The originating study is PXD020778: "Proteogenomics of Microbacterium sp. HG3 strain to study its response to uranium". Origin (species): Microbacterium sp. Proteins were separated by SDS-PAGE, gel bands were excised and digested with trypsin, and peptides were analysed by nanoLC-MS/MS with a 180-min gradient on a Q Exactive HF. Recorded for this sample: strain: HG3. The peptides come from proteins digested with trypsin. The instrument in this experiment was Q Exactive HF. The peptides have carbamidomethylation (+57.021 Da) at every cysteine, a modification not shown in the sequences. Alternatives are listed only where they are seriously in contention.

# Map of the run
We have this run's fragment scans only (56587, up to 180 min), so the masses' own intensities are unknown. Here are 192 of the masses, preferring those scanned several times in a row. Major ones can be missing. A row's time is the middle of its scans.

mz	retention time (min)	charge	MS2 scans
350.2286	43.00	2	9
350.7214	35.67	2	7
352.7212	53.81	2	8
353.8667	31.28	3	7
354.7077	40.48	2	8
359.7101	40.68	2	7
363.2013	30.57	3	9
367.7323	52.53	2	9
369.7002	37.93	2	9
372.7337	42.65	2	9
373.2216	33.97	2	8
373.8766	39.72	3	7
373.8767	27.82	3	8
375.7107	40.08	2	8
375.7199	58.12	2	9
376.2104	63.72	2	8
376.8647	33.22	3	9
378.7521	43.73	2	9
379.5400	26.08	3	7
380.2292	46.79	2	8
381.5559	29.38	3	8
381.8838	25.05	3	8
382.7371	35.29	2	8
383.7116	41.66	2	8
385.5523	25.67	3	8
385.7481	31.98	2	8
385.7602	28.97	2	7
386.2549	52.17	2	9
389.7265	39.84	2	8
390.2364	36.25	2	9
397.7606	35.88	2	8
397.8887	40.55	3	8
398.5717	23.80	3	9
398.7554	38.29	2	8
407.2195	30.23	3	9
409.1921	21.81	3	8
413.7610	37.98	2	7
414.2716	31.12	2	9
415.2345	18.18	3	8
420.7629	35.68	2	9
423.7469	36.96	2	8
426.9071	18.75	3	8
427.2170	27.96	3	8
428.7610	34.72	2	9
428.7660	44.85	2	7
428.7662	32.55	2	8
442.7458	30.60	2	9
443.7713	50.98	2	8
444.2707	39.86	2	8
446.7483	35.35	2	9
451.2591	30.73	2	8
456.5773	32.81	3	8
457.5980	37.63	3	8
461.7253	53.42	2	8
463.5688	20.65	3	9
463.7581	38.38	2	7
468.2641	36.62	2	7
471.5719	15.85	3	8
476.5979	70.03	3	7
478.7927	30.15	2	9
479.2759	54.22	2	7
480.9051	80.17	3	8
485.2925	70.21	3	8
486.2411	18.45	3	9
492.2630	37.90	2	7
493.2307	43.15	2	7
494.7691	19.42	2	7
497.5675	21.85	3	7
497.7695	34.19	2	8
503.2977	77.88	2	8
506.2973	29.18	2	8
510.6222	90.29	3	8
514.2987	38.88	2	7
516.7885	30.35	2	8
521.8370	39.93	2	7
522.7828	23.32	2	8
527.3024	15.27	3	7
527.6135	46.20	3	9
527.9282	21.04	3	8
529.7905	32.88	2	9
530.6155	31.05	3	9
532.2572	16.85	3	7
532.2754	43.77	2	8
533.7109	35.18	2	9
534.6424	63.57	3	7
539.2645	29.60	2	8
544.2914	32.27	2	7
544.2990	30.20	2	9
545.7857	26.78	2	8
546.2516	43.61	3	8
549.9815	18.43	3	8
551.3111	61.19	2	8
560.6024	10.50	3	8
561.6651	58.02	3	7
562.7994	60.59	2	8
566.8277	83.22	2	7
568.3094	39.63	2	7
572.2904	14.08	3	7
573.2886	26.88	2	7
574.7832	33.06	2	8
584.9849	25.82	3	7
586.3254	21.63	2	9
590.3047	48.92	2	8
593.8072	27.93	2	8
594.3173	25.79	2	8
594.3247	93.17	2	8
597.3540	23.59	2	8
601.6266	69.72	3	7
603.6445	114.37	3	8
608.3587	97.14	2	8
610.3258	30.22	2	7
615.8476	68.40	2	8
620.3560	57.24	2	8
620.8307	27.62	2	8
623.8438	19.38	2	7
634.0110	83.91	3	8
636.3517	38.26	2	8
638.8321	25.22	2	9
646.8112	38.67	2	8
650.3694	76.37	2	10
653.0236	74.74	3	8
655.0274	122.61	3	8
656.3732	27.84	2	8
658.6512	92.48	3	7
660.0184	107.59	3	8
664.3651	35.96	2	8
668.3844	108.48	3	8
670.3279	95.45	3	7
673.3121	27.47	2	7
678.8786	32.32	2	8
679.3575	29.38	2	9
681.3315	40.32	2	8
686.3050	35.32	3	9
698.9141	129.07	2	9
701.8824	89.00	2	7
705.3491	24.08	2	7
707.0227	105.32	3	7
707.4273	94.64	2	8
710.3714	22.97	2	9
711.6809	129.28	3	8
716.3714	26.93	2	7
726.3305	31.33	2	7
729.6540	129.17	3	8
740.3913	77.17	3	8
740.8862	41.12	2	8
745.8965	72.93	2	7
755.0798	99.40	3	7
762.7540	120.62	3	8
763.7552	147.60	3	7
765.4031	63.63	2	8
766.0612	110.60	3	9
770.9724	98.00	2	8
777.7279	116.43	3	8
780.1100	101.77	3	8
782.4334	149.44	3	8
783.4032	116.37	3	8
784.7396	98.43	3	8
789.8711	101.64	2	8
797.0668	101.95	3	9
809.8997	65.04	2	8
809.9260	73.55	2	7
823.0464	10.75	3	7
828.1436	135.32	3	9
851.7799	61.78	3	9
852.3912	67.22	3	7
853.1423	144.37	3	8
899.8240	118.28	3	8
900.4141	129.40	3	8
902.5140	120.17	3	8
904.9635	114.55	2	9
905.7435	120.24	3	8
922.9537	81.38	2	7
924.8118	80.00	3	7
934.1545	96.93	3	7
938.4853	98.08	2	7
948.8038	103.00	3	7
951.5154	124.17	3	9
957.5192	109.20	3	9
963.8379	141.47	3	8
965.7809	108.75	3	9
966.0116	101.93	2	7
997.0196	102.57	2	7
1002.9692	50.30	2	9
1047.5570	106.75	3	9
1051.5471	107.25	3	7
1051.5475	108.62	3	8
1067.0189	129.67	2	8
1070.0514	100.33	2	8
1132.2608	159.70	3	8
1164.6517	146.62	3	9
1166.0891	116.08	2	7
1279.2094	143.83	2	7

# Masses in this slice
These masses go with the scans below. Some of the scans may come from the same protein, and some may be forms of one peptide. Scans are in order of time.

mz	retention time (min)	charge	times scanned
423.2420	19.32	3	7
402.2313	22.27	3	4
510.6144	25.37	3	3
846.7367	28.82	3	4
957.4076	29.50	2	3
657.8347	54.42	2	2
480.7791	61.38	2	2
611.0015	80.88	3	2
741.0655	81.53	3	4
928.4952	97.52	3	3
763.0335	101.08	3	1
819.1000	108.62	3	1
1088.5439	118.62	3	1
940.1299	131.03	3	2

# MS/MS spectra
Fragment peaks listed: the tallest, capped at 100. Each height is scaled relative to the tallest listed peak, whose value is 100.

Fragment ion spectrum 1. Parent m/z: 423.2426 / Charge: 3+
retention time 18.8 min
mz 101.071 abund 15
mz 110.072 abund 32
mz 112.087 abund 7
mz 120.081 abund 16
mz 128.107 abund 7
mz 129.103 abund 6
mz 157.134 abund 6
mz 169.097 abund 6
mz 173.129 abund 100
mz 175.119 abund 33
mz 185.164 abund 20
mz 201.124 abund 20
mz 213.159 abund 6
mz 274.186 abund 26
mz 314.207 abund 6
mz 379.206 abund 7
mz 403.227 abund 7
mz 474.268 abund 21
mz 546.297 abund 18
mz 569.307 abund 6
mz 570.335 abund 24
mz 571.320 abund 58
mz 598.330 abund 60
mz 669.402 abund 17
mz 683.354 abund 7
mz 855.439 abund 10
Call: LRAEGAVPAEVR
Estimated confidence: confident
Annotation: [(112.087, "immonium R-NH3"), (175.119, "y1"), (274.186, "y2"), (403.227, "y3"), (474.268, "y4"), (569.307, "y11-NH3++"), (570.335, "a6"), (571.320, "y5"), (598.330, "b6")]
Likely interfering peptide: TVLVTAHGNSLR (3+), giving b2 201.124, b3 314.207, y5 546.297, y6 683.354, y8 855.439

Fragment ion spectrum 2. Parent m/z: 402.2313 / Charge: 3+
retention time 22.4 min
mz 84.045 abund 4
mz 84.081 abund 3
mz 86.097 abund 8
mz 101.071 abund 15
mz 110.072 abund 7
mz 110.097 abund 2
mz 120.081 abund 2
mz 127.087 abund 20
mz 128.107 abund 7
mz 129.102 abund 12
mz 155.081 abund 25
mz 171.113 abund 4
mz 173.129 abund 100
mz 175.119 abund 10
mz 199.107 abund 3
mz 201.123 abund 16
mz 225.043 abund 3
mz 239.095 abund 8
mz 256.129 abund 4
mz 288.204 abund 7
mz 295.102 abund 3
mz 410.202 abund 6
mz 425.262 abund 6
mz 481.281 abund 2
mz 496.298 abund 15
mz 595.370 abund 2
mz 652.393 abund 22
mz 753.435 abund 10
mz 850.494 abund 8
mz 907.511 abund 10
Call: TVPGPTGVAHIR
Estimated confidence: confident
Annotation: [(86.097, "immonium L/I"), (110.072, "immonium H"), (127.087, "internal-PG-CO"), (155.081, "internal-PG"), (171.113, "internal-VA"), (173.129, "a2"), (175.119, "y1"), (199.107, "internal-PT"), (201.123, "b2"), (256.129, "internal-GPT"), (288.204, "y2"), (410.202, "internal-PGPTG"), (425.262, "y3"), (496.298, "y4"), (595.370, "y5"), (652.393, "y6"), (753.435, "y7"), (850.494, "y8"), (907.511, "y9")]

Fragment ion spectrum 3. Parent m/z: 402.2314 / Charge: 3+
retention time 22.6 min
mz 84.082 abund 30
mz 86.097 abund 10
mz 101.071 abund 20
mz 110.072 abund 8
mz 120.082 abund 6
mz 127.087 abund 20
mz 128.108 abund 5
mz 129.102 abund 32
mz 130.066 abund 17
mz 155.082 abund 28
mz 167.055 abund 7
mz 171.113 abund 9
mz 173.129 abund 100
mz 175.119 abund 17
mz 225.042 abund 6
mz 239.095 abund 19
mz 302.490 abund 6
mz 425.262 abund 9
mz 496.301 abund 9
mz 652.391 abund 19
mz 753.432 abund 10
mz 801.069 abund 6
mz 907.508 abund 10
The same precursor as scan 2 and at about the same time. Recurring here: scan 2's y1, y3, y4, y6, y7 and y9.
Call: TVPGPTGVAHIR
Estimated confidence: confident
Annotation: [(86.097, "immonium L/I"), (110.072, "immonium H"), (127.087, "internal-PG-CO"), (155.082, "internal-PG"), (171.113, "internal-VA"), (173.129, "a2"), (175.119, "y1"), (425.262, "y3"), (496.301, "y4"), (652.391, "y6"), (753.432, "y7"), (907.508, "y9")]

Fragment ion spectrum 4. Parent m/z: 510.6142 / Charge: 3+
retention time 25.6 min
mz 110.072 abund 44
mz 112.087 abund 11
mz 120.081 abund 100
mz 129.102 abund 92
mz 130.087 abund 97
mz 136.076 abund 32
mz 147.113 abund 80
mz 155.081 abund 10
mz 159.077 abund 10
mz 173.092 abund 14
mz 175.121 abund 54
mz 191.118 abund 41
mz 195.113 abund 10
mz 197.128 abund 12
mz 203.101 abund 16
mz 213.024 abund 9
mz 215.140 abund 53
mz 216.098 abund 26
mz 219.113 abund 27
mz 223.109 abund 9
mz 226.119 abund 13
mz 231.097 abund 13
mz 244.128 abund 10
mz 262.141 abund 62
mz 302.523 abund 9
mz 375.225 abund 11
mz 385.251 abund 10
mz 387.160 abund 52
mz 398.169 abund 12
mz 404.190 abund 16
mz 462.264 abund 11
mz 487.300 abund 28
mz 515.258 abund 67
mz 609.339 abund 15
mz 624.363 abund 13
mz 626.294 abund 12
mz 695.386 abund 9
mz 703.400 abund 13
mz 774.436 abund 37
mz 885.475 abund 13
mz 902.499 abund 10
Call: RDDKIQASQLLDK
Estimated confidence: confident
Annotation: [(112.087, "immonium R-NH3"), (129.102, "y1-H2O"), (130.087, "y1-NH3"), (147.113, "y1"), (244.128, "y2-H2O"), (262.141, "y2"), (375.225, "y3"), (387.160, "b3"), (515.258, "b4"), (703.400, "y6"), (774.436, "y7"), (885.475, "y8-NH3"), (902.499, "y8")]

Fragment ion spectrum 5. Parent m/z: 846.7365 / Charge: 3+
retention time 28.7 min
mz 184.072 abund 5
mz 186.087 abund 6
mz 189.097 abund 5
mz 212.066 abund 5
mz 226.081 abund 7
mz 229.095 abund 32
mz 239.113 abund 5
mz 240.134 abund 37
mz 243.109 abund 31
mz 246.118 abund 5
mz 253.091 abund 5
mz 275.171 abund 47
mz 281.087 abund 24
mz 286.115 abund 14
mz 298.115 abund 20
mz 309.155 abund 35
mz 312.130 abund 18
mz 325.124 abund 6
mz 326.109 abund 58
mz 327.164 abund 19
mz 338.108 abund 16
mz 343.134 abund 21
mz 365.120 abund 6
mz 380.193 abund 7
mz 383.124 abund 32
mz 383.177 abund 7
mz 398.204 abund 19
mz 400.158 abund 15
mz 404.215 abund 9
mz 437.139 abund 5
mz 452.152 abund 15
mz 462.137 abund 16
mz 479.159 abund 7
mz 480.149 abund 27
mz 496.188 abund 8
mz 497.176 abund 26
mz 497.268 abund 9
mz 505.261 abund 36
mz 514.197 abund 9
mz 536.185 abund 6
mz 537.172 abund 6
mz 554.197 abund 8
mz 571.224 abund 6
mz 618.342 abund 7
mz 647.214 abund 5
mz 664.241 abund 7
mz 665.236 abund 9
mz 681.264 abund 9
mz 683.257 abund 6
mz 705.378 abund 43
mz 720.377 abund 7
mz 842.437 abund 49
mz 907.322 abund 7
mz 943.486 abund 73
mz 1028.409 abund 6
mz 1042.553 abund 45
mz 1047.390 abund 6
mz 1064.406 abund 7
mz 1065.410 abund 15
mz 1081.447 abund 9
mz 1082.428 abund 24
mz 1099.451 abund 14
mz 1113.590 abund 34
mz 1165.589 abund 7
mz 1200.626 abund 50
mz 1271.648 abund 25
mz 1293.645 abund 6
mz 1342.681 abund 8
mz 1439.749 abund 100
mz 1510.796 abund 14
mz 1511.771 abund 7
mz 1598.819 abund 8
Call: GGGGNGNGQNQSAPAASAVTHSITEGAK
Estimated confidence: confident
Annotation: [(186.087, "internal-GQ"), (229.095, "b4"), (239.113, "internal-TH"), (240.134, "internal-APA"), (243.109, "internal-QN"), (275.171, "y3"), (286.115, "internal-NGN"), (325.124, "b5-H2O"), (326.109, "b5-NH3"), (327.164, "internal-SAPA"), (343.134, "b5"), (383.124, "b6-NH3"), (398.204, "internal-PAASA"), (400.158, "b6"), (404.215, "y4"), (496.188, "b7-H2O"), (497.176, "b7-NH3"), (505.261, "y5"), (514.197, "b7"), (554.197, "b8-NH3"), (571.224, "b8"), (618.342, "y6"), (681.264, "b9-H2O"), (705.378, "y7"), (720.377, "y15++"), (842.437, "y8"), (943.486, "y9"), (1028.409, "b12"), (1042.553, "y10"), (1081.447, "b13-H2O"), (1082.428, "b13-NH3"), (1099.451, "b13"), (1113.590, "y11"), (1200.626, "y12"), (1271.648, "y13"), (1342.681, "y14"), (1439.749, "y15"), (1510.796, "y16")]

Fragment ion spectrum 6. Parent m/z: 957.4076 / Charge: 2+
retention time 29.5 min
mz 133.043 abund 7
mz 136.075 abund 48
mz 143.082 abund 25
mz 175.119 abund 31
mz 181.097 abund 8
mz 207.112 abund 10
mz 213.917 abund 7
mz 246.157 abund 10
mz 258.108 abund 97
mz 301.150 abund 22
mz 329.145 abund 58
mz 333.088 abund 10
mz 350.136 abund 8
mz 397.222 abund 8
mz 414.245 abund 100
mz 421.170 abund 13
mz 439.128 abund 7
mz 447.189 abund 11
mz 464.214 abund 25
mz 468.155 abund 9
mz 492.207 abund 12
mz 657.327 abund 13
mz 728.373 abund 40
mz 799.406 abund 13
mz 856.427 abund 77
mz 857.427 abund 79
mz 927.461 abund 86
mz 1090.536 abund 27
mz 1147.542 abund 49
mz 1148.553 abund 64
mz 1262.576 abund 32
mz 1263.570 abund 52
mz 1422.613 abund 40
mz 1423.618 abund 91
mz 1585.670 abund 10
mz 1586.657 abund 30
Call: AADAYCDGYAGAANEPAAR
Estimated confidence: confident
Annotation: [(133.043, "immonium C(cam)"), (136.075, "immonium Y"), (143.082, "b2"), (175.119, "y1"), (246.157, "y2"), (258.108, "b3"), (301.150, "a4"), (329.145, "b4"), (333.088, "internal-CDG"), (350.136, "internal-DAY"), (397.222, "y4-NH3"), (414.245, "y4"), (421.170, "internal-ADAY"), (439.128, "internal-YCD"), (464.214, "a5"), (492.207, "b5"), (657.327, "y6"), (728.373, "y7"), (799.406, "y8"), (856.427, "y9"), (857.427, "y9 isotope"), (927.461, "y10"), (1090.536, "y11"), (1147.542, "y12"), (1148.553, "y12 isotope"), (1262.576, "y13"), (1422.613, "y14"), (1585.670, "y15")]

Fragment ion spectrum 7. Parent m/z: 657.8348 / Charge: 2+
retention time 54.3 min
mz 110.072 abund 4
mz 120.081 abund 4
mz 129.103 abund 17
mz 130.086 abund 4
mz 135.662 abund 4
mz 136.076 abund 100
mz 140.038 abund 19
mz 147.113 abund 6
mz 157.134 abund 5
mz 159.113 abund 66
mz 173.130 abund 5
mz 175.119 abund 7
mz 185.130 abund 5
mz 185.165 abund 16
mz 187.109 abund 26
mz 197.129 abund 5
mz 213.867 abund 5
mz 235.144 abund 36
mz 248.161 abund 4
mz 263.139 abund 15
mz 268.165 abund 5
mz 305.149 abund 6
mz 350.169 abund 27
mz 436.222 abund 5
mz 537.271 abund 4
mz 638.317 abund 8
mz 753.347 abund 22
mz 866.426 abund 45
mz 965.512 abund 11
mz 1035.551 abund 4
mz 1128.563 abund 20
Call: SVYVLDTTGMTK
Estimated confidence: confident
Source protein: Cytochrome c biogenesis protein ResB (MLI01_20580, A0A4Y4BBB3, Microbacterium maritypicum)
Annotation: [(129.103, "y1-H2O"), (130.086, "y1-NH3"), (136.076, "immonium Y"), (147.113, "y1"), (159.113, "a2"), (187.109, "b2"), (235.144, "internal-VY-CO"), (248.161, "y2"), (263.139, "internal-VY"), (350.169, "b3"), (436.222, "y4"), (537.271, "y5"), (638.317, "y6"), (753.347, "y7"), (866.426, "y8"), (965.512, "y9"), (1128.563, "y10")]

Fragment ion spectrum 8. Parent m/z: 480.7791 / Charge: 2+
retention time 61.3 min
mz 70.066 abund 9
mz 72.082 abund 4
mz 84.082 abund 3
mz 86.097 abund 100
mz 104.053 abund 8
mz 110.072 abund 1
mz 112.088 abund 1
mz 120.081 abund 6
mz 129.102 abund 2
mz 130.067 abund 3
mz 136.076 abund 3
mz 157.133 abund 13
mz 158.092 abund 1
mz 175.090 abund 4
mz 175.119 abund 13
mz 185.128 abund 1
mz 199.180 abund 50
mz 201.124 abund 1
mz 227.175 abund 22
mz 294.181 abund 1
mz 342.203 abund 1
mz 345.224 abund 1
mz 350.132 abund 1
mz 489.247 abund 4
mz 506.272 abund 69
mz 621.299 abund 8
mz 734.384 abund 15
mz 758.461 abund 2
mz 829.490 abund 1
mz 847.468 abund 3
Call: LLLDPYAR
Estimated confidence: confident
Source protein: Glycogen debranching protein GlgX (glgX, A0ACD4B1J9, Microbacterium maritypicum)
Annotation: [(70.066, "immonium P"), (86.097, "immonium L/I"), (112.088, "immonium R-NH3"), (136.076, "immonium Y"), (158.092, "y1-NH3"), (175.119, "y1"), (199.180, "a2"), (227.175, "b2"), (342.203, "internal-LLD"), (489.247, "y4-NH3"), (506.272, "y4"), (621.299, "y5"), (734.384, "y6"), (847.468, "y7")]

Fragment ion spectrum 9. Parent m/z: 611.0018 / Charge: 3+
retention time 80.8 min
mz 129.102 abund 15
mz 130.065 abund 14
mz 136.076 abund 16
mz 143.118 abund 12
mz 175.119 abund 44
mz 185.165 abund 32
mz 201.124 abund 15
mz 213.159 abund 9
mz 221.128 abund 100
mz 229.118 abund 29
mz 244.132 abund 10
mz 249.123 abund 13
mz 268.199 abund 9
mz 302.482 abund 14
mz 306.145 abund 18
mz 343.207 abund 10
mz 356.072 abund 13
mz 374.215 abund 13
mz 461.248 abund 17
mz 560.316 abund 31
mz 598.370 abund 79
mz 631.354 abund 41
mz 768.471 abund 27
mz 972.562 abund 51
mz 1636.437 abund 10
Call: VETATIAATAATVAVSAAGR
Estimated confidence: fairly confident
Annotation: [(175.119, "y1"), (201.124, "a2"), (229.118, "b2"), (374.215, "y4"), (461.248, "y5"), (560.316, "y6"), (631.354, "y7")]
Likely interfering peptide: TFGFGIPVVQR (2+), giving b2 249.123, b3 306.145, y5 598.370, y7 768.471, y9 972.562

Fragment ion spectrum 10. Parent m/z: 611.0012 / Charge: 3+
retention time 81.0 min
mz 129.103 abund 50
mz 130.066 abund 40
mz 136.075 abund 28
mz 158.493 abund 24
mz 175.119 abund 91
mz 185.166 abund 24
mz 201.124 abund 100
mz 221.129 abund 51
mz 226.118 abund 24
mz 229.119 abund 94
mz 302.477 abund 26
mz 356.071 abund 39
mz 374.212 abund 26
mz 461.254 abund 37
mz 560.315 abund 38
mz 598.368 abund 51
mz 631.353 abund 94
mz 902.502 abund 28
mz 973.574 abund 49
The same precursor as scan 9 and at about the same time. The peaks in common include scan 9's b2, y1, y4, y6 and y7.
Call: VETATIAATAATVAVSAAGR
Estimated confidence: fairly confident
Annotation: [(175.119, "y1"), (201.124, "a2"), (229.119, "b2"), (374.212, "y4"), (560.315, "y6"), (631.353, "y7"), (902.502, "y10")]

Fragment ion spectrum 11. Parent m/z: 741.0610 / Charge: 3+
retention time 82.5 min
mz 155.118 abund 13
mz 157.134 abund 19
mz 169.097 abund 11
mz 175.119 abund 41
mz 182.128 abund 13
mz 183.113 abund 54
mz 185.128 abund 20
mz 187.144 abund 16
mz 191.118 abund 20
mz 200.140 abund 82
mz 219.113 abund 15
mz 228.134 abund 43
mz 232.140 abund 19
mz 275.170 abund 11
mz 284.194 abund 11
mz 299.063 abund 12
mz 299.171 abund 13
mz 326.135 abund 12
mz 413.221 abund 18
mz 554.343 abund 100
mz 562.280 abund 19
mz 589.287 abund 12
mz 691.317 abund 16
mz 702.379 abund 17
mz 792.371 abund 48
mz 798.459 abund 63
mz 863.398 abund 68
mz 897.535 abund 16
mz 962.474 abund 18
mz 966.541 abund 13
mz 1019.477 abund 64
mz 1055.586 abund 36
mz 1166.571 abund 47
Call: RIAAAAPFVSAFGVATECGIGR
Estimated confidence: fairly confident
Annotation: [(157.134, "internal-IA-CO"), (169.097, "internal-AP"), (175.119, "y1"), (185.128, "internal-IA"), (191.118, "internal-AF-CO"), (219.113, "internal-AF"), (228.134, "internal-GVA"), (232.140, "y2"), (554.343, "b6"), (562.280, "y5"), (691.317, "y6"), (792.371, "y7"), (798.459, "b8"), (863.398, "y8"), (897.535, "b9"), (962.474, "y9"), (966.541, "b10-H2O"), (1019.477, "y10"), (1055.586, "b11"), (1166.571, "y11")]

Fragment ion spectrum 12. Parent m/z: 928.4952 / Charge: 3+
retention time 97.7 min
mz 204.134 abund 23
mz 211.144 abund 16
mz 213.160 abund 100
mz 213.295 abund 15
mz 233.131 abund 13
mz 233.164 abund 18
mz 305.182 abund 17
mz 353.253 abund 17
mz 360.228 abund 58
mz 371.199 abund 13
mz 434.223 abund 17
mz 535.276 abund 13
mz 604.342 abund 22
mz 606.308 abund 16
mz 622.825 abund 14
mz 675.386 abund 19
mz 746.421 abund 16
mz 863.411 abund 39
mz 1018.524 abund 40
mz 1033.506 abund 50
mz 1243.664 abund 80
Call: VLFLNNAINHGVFTPLGIEQATETGK
Estimated confidence: fairly confident
Annotation: [(204.134, "y2"), (211.144, "internal-PL"), (213.160, "b2"), (305.182, "y3"), (360.228, "b3"), (434.223, "y4"), (535.276, "y5"), (606.308, "y6"), (863.411, "y8"), (1033.506, "y10")]

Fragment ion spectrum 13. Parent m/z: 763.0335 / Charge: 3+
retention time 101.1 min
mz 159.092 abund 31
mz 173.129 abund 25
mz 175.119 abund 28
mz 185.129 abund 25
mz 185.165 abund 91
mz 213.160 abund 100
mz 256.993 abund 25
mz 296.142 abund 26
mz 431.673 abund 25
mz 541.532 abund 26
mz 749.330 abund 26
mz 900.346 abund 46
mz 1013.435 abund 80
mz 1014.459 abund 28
Call: VLVEGETFANTLLDYDSMNR
Estimated confidence: tentative
Source protein: Cytochrome c biogenesis protein ResB (MLI01_20580, A0A4Y4BBB3, Microbacterium maritypicum), if the peptide is right
Annotation: [(175.119, "y1"), (185.165, "a2"), (213.160, "b2"), (900.346, "y7"), (1013.435, "y8")]

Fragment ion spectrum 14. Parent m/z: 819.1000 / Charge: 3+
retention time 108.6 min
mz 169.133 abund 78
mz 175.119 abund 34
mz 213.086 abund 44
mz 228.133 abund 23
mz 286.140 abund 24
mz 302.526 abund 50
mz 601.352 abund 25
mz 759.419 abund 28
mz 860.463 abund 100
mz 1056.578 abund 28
Call: IGDVFGIDAVVTPDPVTGTPMVVR
Estimated confidence: fairly confident
Annotation: [(175.119, "y1"), (213.086, "internal-PD"), (286.140, "b3"), (601.352, "y5"), (759.419, "y7"), (860.463, "y8"), (1056.578, "y10")]

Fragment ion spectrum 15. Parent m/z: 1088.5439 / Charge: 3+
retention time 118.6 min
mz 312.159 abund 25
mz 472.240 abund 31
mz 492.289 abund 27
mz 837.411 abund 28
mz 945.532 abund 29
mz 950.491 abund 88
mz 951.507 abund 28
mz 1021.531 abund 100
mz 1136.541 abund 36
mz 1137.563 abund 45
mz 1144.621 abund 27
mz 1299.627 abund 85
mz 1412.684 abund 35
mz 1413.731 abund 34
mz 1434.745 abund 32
Call: AALDTLVEHYDRPEVAALYDALESEFVAR
Estimated confidence: fairly confident
Annotation: [(472.240, "b5"), (492.289, "y4"), (837.411, "y7"), (950.491, "b9"), (1021.531, "y9"), (1136.541, "y10"), (1299.627, "y11"), (1412.684, "y12")]

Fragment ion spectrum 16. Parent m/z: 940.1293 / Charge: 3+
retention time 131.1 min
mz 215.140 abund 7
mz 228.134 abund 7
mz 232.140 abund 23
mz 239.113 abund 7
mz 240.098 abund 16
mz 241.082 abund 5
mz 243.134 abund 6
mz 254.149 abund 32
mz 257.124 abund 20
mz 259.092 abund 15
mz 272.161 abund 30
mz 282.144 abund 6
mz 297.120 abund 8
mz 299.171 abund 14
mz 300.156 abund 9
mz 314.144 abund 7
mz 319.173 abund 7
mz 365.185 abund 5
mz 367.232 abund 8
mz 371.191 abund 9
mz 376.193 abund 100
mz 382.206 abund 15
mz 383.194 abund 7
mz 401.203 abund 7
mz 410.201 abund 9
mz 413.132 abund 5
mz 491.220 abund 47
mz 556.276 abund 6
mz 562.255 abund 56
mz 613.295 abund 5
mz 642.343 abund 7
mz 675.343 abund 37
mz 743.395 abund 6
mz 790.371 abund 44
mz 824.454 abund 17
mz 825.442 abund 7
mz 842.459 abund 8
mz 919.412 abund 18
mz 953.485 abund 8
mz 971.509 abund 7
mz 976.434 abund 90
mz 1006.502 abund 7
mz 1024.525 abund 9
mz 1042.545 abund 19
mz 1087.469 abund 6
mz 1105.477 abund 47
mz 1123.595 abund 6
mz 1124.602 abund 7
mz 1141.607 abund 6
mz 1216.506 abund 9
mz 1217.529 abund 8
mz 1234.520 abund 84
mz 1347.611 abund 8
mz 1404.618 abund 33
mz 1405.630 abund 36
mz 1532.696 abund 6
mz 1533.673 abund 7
Call: no reliable match

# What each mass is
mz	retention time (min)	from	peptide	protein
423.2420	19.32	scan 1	LRAEGAVPAEVR	-
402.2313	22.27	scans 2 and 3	TVPGPTGVAHIR	-
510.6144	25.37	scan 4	RDDKIQASQLLDK	-
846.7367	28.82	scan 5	GGGGNGNGQNQSAPAASAVTHSITEGAK	-
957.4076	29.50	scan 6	AADAYCDGYAGAANEPAAR	-
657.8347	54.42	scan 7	SVYVLDTTGMTK	Cytochrome c biogenesis protein ResB (A0A4Y4BBB3)
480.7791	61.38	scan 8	LLLDPYAR	glgX
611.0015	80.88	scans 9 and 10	VETATIAATAATVAVSAAGR	-
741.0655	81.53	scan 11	RIAAAAPFVSAFGVATECGIGR	-
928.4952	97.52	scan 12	VLFLNNAINHGVFTPLGIEQATETGK	-
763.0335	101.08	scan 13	VLVEGETFANTLLDYDSMNR (uncertain)	Cytochrome c biogenesis protein ResB (A0A4Y4BBB3), if the peptide is right
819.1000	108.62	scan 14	IGDVFGIDAVVTPDPVTGTPMVVR	-
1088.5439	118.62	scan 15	AALDTLVEHYDRPEVAALYDALESEFVAR	-
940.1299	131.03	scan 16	not assigned	-